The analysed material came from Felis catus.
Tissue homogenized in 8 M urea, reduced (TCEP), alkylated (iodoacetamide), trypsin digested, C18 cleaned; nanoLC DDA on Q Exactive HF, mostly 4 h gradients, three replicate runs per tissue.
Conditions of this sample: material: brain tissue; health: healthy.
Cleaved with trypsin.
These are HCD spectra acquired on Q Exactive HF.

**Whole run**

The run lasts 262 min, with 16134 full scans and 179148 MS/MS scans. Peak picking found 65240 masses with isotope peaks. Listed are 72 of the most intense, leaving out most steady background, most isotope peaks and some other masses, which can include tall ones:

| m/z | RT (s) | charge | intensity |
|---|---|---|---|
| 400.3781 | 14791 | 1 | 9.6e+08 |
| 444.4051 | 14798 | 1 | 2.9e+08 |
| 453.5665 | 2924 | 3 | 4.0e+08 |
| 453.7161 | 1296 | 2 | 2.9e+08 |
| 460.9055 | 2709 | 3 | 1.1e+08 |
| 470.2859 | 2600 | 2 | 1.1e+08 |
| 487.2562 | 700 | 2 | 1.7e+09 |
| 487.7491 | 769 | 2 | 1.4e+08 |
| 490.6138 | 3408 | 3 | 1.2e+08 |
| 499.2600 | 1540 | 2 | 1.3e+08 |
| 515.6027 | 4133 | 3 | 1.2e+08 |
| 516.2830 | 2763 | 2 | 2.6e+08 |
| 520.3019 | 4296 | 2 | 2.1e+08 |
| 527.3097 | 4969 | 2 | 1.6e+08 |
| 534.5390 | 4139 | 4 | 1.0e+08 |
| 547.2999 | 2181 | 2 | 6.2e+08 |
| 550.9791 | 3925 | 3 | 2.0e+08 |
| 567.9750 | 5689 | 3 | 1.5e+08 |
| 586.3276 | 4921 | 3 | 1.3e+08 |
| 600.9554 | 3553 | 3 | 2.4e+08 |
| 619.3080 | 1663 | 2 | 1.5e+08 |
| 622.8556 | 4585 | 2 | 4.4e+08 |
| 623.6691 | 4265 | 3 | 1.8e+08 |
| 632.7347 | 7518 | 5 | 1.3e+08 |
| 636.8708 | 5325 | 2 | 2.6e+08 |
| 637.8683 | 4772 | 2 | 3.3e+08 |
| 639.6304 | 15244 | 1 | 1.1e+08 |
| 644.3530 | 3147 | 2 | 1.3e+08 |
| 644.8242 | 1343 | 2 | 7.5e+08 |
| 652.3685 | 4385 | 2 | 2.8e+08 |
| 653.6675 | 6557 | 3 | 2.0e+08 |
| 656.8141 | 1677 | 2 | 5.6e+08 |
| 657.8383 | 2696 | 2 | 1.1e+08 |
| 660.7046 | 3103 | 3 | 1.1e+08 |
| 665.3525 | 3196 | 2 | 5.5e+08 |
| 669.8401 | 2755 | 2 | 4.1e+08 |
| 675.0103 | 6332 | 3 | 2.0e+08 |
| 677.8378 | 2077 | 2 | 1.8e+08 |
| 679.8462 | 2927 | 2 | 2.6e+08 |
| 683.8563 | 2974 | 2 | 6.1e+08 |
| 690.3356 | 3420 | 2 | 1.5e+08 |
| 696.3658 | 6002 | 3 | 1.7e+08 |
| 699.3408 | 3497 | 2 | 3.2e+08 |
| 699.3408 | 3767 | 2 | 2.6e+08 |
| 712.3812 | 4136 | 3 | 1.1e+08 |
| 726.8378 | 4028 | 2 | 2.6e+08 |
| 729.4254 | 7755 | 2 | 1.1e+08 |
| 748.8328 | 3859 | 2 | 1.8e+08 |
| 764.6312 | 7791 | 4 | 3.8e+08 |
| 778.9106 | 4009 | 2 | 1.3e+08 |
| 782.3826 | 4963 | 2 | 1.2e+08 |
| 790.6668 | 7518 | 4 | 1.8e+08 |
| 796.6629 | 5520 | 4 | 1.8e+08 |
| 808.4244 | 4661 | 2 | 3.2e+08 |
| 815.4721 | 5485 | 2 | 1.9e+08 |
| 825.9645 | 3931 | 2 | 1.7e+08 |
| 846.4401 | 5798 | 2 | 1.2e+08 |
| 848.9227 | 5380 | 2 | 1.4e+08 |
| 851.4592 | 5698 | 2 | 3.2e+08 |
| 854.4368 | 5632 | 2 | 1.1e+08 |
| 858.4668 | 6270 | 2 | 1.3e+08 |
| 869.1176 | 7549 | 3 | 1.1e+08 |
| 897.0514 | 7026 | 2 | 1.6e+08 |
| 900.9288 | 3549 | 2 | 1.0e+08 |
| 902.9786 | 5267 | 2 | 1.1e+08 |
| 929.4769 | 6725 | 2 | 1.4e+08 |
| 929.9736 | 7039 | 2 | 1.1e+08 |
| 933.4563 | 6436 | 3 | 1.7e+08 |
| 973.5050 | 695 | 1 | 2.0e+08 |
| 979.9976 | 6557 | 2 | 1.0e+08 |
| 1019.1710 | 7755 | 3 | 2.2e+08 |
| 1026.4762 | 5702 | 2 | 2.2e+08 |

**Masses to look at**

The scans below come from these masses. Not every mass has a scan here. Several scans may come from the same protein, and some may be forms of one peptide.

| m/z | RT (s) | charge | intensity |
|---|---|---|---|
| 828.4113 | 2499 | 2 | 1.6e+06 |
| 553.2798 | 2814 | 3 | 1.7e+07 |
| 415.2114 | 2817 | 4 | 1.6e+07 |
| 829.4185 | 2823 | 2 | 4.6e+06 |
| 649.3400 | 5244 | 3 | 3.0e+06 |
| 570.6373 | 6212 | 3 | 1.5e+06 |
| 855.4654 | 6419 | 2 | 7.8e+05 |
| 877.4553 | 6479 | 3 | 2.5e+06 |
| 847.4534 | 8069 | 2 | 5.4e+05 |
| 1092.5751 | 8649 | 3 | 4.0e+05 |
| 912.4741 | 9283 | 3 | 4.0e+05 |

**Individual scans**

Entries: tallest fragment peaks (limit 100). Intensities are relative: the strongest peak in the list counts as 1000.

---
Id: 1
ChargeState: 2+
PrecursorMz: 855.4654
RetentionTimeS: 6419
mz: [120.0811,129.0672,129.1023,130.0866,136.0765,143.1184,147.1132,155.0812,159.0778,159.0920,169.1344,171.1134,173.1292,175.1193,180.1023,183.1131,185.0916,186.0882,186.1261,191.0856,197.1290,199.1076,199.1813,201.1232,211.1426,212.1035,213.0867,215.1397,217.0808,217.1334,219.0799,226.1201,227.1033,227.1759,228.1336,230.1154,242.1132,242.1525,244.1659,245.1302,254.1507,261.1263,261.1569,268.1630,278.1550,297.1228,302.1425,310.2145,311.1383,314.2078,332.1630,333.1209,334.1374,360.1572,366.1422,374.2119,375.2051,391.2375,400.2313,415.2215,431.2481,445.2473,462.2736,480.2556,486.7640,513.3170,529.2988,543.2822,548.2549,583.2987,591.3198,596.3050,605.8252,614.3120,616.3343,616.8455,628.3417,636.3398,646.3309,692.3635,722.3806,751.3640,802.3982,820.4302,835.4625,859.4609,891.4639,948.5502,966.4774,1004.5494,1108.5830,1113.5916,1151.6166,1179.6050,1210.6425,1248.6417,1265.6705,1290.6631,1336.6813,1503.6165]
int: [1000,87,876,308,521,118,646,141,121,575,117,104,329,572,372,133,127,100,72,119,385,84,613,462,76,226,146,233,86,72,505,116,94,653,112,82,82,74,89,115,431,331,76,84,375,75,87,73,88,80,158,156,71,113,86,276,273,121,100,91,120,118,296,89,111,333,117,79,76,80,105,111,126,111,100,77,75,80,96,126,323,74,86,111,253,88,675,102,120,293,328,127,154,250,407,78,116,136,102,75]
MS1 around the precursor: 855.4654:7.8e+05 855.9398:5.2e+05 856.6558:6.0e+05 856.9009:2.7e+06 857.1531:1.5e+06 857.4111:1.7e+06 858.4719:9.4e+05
Interpretation: ILM(ox)ANFLAQTEALMK
Match probability: 0.99
From: Glucose-6-phosphate isomerase (GPI, A0ABI7XMM7)
Fragment ions: 120.08 -> immonium F | 129.10 -> y1-H2O | 130.09 -> y1-NH3 | 147.11 -> y1 | 199.18 -> a2 | 227.18 -> b2 | 261.13 -> y2-NH3 | 278.16 -> y2 | 310.21 -> b3-CH4SO | 332.16 -> internal LM(ox)A | 333.12 -> internal M(ox)AN | 374.21 -> b3 | 375.21 -> internal NFL | 391.24 -> y3 | 415.22 -> internal TEAL | 445.25 -> b4 | 462.27 -> y4 | 591.32 -> y5 | 692.36 -> y6 | 820.43 -> y7 | 891.46 -> y8 | 1004.55 -> y9 | 1151.62 -> y10 | 1248.64 -> b11 | 1265.67 -> y11 | 1336.68 -> y12

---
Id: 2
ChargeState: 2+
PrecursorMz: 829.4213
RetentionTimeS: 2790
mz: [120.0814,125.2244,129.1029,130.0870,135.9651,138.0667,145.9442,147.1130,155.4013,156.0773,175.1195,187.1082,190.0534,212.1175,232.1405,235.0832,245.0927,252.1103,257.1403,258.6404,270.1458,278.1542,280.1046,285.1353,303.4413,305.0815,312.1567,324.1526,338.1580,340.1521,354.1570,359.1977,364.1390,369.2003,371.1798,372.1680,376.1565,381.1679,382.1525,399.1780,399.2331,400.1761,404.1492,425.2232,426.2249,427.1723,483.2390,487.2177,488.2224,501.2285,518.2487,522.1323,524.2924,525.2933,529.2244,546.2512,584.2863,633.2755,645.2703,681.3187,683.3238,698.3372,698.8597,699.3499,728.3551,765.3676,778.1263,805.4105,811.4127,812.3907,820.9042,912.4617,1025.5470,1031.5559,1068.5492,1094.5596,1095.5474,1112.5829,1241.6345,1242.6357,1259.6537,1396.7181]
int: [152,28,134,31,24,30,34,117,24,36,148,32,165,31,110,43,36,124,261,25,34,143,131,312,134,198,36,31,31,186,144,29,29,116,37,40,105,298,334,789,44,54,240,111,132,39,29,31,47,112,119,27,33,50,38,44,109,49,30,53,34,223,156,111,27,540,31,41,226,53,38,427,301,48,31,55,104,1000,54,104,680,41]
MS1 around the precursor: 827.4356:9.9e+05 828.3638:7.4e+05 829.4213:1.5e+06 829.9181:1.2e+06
Interpretation: FNHFSLTLNTNHGR
Match probability: 0.99
From: Glucose-6-phosphate isomerase (GPI, A0ABI7XMM7)
Fragment ions: 120.08 -> immonium F | 175.12 -> y1 | 232.14 -> y2 | 245.09 -> b2-NH3 | 252.11 -> internal NH | 257.14 -> internal HF-CO | 285.14 -> internal HF | 354.16 -> internal HFS-H2O | 369.20 -> y3 | 371.18 -> a3 | 372.17 -> internal HFS | 381.17 -> b3-H2O | 382.15 -> b3-NH3 | 399.18 -> b3 | 483.24 -> y4 | 518.25 -> a4 | 529.22 -> b4-NH3 | 546.25 -> b4 | 584.29 -> y5 | 633.28 -> b5 | 681.32 -> y6-NH3 | 698.34 -> y6 | 698.86 -> y12^2 | 728.36 -> b6-H2O | 811.41 -> y7 | 820.90 -> parent-NH3^2 | 912.46 -> y8 | 1025.55 -> y9 | 1094.56 -> y10-H2O | 1095.55 -> y10-NH3 | 1112.58 -> y10 | 1241.63 -> y11-H2O | 1242.64 -> y11-NH3 | 1259.65 -> y11 | 1396.72 -> y12

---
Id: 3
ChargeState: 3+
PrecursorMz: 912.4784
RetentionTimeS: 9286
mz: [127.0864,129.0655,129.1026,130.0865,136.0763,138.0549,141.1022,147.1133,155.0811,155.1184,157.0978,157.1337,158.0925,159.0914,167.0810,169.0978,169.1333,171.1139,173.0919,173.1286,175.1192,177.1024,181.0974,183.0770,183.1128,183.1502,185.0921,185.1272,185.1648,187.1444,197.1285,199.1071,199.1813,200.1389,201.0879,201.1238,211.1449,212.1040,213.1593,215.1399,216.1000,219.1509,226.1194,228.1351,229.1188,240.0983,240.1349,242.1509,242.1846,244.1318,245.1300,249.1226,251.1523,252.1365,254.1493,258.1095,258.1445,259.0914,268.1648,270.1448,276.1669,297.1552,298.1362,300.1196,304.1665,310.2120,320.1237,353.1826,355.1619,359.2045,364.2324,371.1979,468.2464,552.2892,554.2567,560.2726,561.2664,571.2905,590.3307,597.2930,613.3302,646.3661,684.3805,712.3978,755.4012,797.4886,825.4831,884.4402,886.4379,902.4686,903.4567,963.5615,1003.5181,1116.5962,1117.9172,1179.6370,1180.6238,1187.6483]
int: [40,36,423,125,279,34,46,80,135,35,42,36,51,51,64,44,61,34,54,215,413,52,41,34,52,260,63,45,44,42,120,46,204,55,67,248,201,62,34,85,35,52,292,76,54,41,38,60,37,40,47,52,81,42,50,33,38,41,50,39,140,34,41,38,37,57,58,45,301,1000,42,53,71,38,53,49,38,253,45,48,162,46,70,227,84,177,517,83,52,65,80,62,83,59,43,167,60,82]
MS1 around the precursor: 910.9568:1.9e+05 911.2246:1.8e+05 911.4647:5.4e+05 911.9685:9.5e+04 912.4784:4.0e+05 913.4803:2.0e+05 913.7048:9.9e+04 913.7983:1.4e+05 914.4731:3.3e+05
Interpretation: RVDIEVLPQELQQALTFALPDPSR
Match probability: 0.90
From: MAP kinase-activating death domain protein (MADD, A0ABI7YS92)
Fragment ions: 158.09 -> y1-NH3 | 175.12 -> y1 | 177.10 -> b3-H2O^2 | 300.12 -> internal DPS | 310.21 -> internal VLP | 355.16 -> internal PQE | 359.20 -> y3 | 371.20 -> b3 | 468.25 -> internal LPQE | 554.26 -> y5-NH3 | 571.29 -> y5 | 590.33 -> b10^2 | 613.33 -> b5 | 684.38 -> y6 | 712.40 -> b6 | 755.40 -> y7 | 797.49 -> a7 | 825.48 -> b7 | 902.47 -> y8 | 1003.52 -> y9 | 1116.60 -> y10 | 1179.64 -> b10 | 1180.62 -> b21-NH3^2 | 1187.65 -> y11

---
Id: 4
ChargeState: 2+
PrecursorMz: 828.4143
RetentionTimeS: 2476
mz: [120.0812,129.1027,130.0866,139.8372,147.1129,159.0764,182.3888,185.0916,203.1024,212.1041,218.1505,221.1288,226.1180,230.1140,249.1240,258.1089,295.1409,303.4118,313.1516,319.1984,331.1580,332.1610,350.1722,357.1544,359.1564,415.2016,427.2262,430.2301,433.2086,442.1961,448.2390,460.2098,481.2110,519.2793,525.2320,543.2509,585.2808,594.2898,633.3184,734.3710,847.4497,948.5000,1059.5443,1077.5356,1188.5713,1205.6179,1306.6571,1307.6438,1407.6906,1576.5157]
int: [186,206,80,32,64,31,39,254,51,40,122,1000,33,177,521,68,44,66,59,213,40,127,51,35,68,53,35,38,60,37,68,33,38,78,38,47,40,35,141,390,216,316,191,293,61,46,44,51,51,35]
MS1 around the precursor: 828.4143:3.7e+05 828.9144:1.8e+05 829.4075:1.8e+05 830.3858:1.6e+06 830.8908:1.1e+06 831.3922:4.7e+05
Interpretation: TFTTQETITNAETAK
Match probability: 0.99
From: Glucose-6-phosphate isomerase (GPI, A0ABI7XMM7)
Fragment ions: 120.08 -> immonium F | 129.10 -> y1-H2O | 130.09 -> y1-NH3 | 147.11 -> y1 | 185.09 -> internal TT-H2O | 203.10 -> internal TT | 212.10 -> internal TQ-H2O | 218.15 -> y2 | 221.13 -> a2 | 230.11 -> internal TQ | 249.12 -> b2 | 258.11 -> internal QE | 319.20 -> y3 | 332.16 -> b3-H2O | 350.17 -> b3 | 359.16 -> internal TQE | 430.23 -> y4-H2O | 433.21 -> b4-H2O | 448.24 -> y4 | 519.28 -> y5 | 633.32 -> y6 | 734.37 -> y7 | 847.45 -> y8 | 948.50 -> y9 | 1059.54 -> y10-H2O | 1077.54 -> y10 | 1188.57 -> y11-NH3 | 1205.62 -> y11 | 1306.66 -> y12 | 1407.69 -> y13

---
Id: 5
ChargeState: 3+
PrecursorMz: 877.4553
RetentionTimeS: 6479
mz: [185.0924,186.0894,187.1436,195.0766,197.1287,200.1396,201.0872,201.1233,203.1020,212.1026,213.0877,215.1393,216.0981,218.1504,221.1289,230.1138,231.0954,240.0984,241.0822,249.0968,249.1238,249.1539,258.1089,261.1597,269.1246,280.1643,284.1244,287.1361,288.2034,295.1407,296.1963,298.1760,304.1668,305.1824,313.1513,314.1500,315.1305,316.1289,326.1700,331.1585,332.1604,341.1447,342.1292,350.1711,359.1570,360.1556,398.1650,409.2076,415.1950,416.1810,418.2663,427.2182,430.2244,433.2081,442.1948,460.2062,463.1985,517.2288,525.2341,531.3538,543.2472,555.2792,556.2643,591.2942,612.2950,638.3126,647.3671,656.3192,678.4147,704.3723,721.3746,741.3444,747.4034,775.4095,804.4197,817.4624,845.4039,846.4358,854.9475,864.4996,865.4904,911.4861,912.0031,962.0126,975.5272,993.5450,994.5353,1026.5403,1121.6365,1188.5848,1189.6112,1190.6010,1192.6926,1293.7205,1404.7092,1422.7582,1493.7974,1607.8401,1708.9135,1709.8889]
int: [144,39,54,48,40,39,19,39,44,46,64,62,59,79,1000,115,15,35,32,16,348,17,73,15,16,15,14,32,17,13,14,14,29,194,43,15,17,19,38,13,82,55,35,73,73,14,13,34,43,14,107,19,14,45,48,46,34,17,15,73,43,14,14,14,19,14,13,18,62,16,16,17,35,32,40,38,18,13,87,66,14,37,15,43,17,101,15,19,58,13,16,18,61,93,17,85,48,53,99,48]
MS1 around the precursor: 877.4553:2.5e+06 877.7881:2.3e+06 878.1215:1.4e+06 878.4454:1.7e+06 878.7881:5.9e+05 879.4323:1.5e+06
Relative to scan 4, this peptide measures about 974.53 Da heavier. Shared peaks include scan 4's b2, b3 and y2. Moved by the same mass: that scan's y1 to 1121.64 (y9 here), y3 to 1293.72 (y11 here), y4 to 1422.76 (y12 here), y5 to 1493.80 (y13 here), y6 to 1607.84 (y14 here).
Interpretation: TFTTQETITNAETAKEWFLLSAK
Match probability: 0.99
From: Glucose-6-phosphate isomerase (GPI, A0ABI7XMM7)
Fragment ions: 185.09 -> internal TT-H2O | 186.09 -> internal NA | 187.14 -> internal TI-CO | 197.13 -> internal TI-H2O | 200.14 -> y2-H2O | 201.09 -> internal AE | 201.12 -> y2-NH3 | 203.10 -> internal TT | 212.10 -> internal TQ-H2O | 213.09 -> internal ET-H2O | 215.14 -> internal TI | 216.10 -> internal TN | 218.15 -> y2 | 221.13 -> a2 | 230.11 -> internal TQ | 231.10 -> internal ET | 240.10 -> internal QE-H2O | 249.12 -> b2 | 258.11 -> internal QE | 261.16 -> internal FL | 269.12 -> internal TNA-H2O | 287.14 -> internal TNA | 305.18 -> y3 | 313.15 -> internal TTQ-H2O | 315.13 -> internal NAE | 316.13 -> internal EW | 331.16 -> internal TTQ | 332.16 -> b3-H2O | 341.14 -> internal TQE-H2O | 350.17 -> b3 | 359.16 -> internal TQE | 416.18 -> internal TNAE | 418.27 -> y4 | 433.21 -> b4-H2O | 460.21 -> internal TTQE | 463.20 -> internal EWF | 531.35 -> y5 | 591.29 -> internal KEWF | 647.37 -> y11^2 | 678.41 -> y6 | 747.40 -> y13^2 | 804.42 -> y14^2 | 846.44 -> y15-NH3^2 | 854.95 -> y15^2 | 864.50 -> y7 | 911.49 -> y16^2 | 962.01 -> y17^2 | 975.53 -> y8-H2O | 993.55 -> y8 | 1026.54 -> y18^2 | 1121.64 -> y9 | 1293.72 -> y11 | 1422.76 -> y12 | 1493.80 -> y13 | 1607.84 -> y14 | 1708.91 -> y15

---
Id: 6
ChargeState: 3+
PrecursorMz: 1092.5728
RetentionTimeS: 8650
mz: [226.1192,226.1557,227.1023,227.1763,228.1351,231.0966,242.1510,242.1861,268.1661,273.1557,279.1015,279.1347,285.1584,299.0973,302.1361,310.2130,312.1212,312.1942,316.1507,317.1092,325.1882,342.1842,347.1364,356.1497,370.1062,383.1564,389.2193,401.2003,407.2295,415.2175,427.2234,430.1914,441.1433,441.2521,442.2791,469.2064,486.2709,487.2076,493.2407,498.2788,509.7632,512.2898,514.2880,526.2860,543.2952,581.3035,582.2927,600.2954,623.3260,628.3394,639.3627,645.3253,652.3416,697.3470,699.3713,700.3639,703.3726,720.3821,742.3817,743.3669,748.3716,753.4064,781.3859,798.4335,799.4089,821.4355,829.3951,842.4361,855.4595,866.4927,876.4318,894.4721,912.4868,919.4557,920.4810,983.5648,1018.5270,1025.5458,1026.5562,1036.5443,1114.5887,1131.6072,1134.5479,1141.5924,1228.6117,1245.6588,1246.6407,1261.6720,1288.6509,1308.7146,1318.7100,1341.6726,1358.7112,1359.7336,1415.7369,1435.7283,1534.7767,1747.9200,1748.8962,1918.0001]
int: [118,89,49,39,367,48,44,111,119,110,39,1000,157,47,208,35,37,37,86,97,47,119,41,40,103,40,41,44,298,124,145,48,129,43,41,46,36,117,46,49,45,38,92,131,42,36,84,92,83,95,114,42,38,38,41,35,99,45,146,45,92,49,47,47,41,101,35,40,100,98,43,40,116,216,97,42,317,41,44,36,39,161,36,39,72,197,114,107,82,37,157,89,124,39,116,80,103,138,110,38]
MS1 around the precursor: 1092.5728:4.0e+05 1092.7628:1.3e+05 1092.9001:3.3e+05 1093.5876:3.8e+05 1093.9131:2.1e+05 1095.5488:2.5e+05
Interpretation: GYSGKPITDVINIGIGGSDLGPLMVTEALKPY
Match probability: 0.99
From: Glucose-6-phosphate isomerase (GPI, A0ABI7XMM7)
Fragment ions: 228.14 -> internal GIG | 268.17 -> internal LGP | 273.16 -> internal SGK | 279.13 -> y2 | 285.16 -> internal NIG | 302.14 -> internal TEA | 312.19 -> internal PIT | 316.15 -> internal TDV | 317.11 -> internal GGSD | 342.18 -> internal PLM | 347.14 -> b4-H2O | 389.22 -> y3-H2O | 401.20 -> internal VTEA | 407.23 -> y3 | 415.22 -> internal TEAL | 441.25 -> internal PLMV | 493.24 -> b5 | 509.76 -> b10^2 | 526.29 -> y9^2 | 623.33 -> b12^2 | 699.37 -> b14-H2O^2 | 703.37 -> b7 | 720.38 -> y6 | 821.44 -> y7 | 919.46 -> b9 | 1018.53 -> b10 | 1114.59 -> b11-NH3 | 1131.61 -> b11 | 1228.61 -> b12-NH3 | 1245.66 -> b12 | 1261.67 -> y11 | 1318.71 -> y12 | 1358.71 -> b13 | 1415.74 -> b14 | 1747.92 -> y17 | 1918.00 -> y19

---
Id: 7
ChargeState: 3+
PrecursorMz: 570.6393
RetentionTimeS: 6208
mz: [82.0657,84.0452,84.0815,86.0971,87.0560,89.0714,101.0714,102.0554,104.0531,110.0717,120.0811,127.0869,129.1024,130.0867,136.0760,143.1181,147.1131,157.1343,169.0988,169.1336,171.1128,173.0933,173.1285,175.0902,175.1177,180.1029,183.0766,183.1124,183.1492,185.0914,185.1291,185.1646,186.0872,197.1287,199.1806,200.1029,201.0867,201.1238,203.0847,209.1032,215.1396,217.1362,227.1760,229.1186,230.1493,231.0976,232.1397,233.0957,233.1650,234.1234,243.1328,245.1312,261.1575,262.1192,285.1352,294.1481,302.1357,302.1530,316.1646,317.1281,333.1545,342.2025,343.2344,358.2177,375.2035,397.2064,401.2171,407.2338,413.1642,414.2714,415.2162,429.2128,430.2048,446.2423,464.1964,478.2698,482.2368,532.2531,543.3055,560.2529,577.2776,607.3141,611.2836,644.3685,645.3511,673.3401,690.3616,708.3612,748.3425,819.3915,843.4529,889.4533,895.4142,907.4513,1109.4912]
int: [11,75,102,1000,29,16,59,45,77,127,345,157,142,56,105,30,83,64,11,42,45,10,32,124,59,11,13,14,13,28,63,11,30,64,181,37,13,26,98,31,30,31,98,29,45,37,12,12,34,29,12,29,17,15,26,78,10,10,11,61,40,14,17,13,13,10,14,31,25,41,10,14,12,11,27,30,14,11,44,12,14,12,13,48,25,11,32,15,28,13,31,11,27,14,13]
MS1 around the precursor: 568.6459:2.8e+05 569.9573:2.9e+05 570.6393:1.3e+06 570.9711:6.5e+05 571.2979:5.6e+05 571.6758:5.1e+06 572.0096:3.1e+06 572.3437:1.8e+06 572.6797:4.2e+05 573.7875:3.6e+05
Interpretation: ILMANFLAQTEALM(ox)K
Match probability: 0.99
From: Glucose-6-phosphate isomerase (GPI, A0ABI7XMM7)
Fragment ions: 84.05 -> immonium E-H2O | 84.08 -> immonium K-NH3 | 86.10 -> immonium L/I | 87.06 -> immonium N | 101.07 -> immonium Q | 102.06 -> immonium E | 104.05 -> immonium M | 120.08 -> immonium F | 129.10 -> y1-H2O | 130.09 -> y1-NH3 | 147.11 -> y1 | 157.13 -> internal LA-CO | 173.09 -> internal EA-CO | 175.09 -> internal MA-CO | 183.08 -> internal EA-H2O | 185.13 -> internal LA | 186.09 -> internal AN | 199.18 -> a2 | 200.10 -> internal AQ | 201.09 -> internal EA | 203.08 -> internal MA | 217.14 -> internal LM-CO | 227.18 -> b2 | 230.15 -> y2-CH4SO | 231.10 -> internal TE | 234.12 -> internal NF-CO | 245.13 -> internal LM | 262.12 -> internal NF | 294.15 -> y2 | 302.14 -> internal TEA | 317.13 -> internal MAN | 333.15 -> internal ANF | 343.23 -> y3-CH4SO | 358.22 -> b3 | 375.20 -> internal NFL | 407.23 -> y3 | 414.27 -> y4-CH4SO | 415.22 -> internal TEAL | 446.24 -> internal ANFL | 464.20 -> internal MANF | 478.27 -> y4 | 607.31 -> y5 | 673.34 -> b6-NH3 | 690.36 -> b6 | 708.36 -> y6 | 819.39 -> y7-NH3 | 843.45 -> y8-CH4SO | 889.45 -> y8-H2O | 907.45 -> y8

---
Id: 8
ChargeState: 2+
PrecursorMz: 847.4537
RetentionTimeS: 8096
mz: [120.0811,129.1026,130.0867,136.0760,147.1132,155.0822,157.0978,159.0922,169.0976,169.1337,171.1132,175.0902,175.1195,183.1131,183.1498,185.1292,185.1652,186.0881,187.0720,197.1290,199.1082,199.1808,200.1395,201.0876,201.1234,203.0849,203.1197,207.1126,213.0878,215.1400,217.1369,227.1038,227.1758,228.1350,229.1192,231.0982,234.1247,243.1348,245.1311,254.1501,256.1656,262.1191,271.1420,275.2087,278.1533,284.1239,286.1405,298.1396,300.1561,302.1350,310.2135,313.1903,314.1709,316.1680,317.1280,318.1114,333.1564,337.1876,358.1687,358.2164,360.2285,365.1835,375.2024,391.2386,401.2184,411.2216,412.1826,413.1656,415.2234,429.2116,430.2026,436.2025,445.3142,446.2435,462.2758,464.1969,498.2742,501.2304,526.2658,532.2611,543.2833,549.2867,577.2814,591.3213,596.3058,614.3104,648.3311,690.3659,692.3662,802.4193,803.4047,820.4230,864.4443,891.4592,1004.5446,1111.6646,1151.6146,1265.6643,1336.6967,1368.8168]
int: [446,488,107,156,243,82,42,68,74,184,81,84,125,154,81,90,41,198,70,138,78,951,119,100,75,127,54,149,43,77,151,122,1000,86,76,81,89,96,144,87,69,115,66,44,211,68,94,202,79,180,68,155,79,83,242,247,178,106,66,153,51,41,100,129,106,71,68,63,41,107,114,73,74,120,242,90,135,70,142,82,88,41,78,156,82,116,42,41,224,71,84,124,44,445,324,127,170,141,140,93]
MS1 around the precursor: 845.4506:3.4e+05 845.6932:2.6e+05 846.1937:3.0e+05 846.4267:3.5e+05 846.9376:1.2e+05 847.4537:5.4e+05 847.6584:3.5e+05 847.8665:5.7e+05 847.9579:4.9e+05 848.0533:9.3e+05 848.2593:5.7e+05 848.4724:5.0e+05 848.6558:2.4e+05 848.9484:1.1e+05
Compared with scan 7, this peptide measures about 16.00 Da lighter. Recurring here: that scan's b2, b3, b6 and y1. Moved by the same mass: that scan's y2 to 278.15, y3 to 391.24, y4 to 462.28, y5 to 591.32, y6 to 692.37.
Interpretation: ILMANFLAQTEALMK
Match probability: 0.99
From: Glucose-6-phosphate isomerase (GPI, A0ABI7XMM7)
Fragment ions: 120.08 -> immonium F | 129.10 -> y1-H2O | 130.09 -> y1-NH3 | 147.11 -> y1 | 175.09 -> internal MA-CO | 185.13 -> internal LA | 186.09 -> internal AN | 199.18 -> a2 | 201.09 -> internal EA | 203.08 -> internal MA | 213.09 -> internal TE-H2O | 217.14 -> internal LM-CO | 227.18 -> b2 | 231.10 -> internal TE | 234.12 -> internal NF-CO | 245.13 -> internal LM | 262.12 -> internal NF | 278.15 -> y2 | 284.12 -> internal TEA-H2O | 302.14 -> internal TEA | 313.19 -> internal LAQ | 314.17 -> internal EAL | 316.17 -> internal LMA | 317.13 -> internal MAN | 333.16 -> internal ANF | 358.22 -> b3 | 375.20 -> internal NFL | 391.24 -> y3 | 446.24 -> internal ANFL | 462.28 -> y4 | 464.20 -> internal MANF | 526.27 -> b5-NH3 | 591.32 -> y5 | 690.37 -> b6 | 692.37 -> y6 | 802.42 -> y7-H2O | 803.40 -> y7-NH3 | 820.42 -> y7 | 891.46 -> y8 | 1004.54 -> y9 | 1151.61 -> y10 | 1265.66 -> y11 | 1336.70 -> y12

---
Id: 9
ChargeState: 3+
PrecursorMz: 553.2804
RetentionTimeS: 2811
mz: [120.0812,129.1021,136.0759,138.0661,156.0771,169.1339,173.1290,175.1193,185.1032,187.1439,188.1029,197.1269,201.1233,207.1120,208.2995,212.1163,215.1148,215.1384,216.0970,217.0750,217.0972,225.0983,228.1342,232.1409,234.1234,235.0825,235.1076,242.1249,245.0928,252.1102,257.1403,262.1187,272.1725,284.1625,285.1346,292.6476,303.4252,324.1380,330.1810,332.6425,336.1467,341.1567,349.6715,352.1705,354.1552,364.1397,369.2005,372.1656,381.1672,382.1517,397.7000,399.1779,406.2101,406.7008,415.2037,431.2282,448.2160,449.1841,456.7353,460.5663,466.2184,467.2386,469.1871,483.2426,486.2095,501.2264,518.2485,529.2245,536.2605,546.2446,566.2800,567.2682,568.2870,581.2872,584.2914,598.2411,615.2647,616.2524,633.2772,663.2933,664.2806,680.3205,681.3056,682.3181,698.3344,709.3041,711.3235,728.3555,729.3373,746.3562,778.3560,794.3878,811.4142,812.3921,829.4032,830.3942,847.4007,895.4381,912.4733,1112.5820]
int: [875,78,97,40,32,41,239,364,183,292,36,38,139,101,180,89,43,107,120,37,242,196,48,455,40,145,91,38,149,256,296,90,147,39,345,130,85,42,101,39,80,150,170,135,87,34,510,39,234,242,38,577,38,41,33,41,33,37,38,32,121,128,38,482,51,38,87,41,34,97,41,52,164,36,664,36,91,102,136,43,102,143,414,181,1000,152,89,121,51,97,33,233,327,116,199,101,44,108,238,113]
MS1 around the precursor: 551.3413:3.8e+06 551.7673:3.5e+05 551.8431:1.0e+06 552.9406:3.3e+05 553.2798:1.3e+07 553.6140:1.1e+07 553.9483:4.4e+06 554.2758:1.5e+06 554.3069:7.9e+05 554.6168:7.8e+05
The same neutral mass as scan 2, at another charge and at about the same time. Shared peaks include that scan's y2, y3, y4, y5, y6, y7, y8 and y10.
Interpretation: FNHFSLTLNTNHGR
Match probability: 0.99
From: Glucose-6-phosphate isomerase (GPI, A0ABI7XMM7)
Fragment ions: 120.08 -> immonium F | 173.13 -> internal SL-CO | 175.12 -> y1 | 185.10 -> y3^2 | 187.14 -> internal LT-CO | 188.10 -> internal NT-CO | 197.13 -> internal LT-H2O | 201.12 -> internal SL | 207.11 -> internal FS-CO | 215.11 -> y2-NH3 | 215.14 -> internal LT | 216.10 -> internal NT | 217.10 -> internal FS-H2O | 228.13 -> internal LN | 232.14 -> y2 | 234.12 -> a2 | 235.11 -> internal FS | 242.12 -> y4^2 | 245.09 -> b2-NH3 | 252.11 -> internal NH | 257.14 -> internal HF-CO | 262.12 -> b2 | 285.13 -> internal HF | 292.65 -> y5^2 | 341.16 -> y6-NH3^2 | 349.67 -> y6^2 | 352.17 -> y3-NH3 | 354.16 -> internal HFS-H2O | 369.20 -> y3 | 372.17 -> internal HFS | 381.17 -> b3-H2O | 382.15 -> b3-NH3 | 397.70 -> y7-NH3^2 | 399.18 -> b3 | 406.21 -> y7^2 | 415.20 -> b7-H2O^2 | 456.74 -> y8^2 | 466.22 -> y4-NH3 | 483.24 -> y4 | 486.21 -> internal NHFS | 518.25 -> a4 | 529.22 -> b4-NH3 | 546.24 -> b4 | 566.28 -> y5-H2O | 567.27 -> y5-NH3 | 584.29 -> y5 | 615.26 -> b5-H2O | 616.25 -> b5-NH3 | 633.28 -> b5 | 680.32 -> y6-H2O | 681.31 -> y6-NH3 | 698.33 -> y6 | 728.36 -> b6-H2O | 729.34 -> b6-NH3 | 746.36 -> b6 | 794.39 -> y7-NH3 | 811.41 -> y7 | 829.40 -> b7-H2O | 830.39 -> b7-NH3 | 847.40 -> b7 | 895.44 -> y8-NH3 | 912.47 -> y8 | 1112.58 -> y10

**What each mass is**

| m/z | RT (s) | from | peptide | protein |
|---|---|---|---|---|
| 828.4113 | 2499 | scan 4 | TFTTQETITNAETAK | GPI |
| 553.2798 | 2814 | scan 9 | FNHFSLTLNTNHGR | GPI |
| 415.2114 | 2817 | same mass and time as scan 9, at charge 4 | FNHFSLTLNTNHGR | GPI |
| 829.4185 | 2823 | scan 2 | FNHFSLTLNTNHGR | GPI |
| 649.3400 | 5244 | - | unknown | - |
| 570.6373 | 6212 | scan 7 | ILMANFLAQTEALM(ox)K | GPI |
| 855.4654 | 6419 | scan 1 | ILM(ox)ANFLAQTEALMK | GPI |
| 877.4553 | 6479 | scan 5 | TFTTQETITNAETAKEWFLLSAK | GPI |
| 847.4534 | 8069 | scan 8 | ILMANFLAQTEALMK | GPI |
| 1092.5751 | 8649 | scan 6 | GYSGKPITDVINIGIGGSDLGPLMVTEALKPY | GPI |
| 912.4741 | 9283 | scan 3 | RVDIEVLPQELQQALTFALPDPSR | MADD |

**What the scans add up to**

- Scans 1, 2, 4, 5, 6, 7, 8 and 9: 5 peptides of Glucose-6-phosphate isomerase (GPI, A0ABI7XMM7). These scans cover residues 117-130, 223-254, 292-314 and 504-518 of its 638 residues.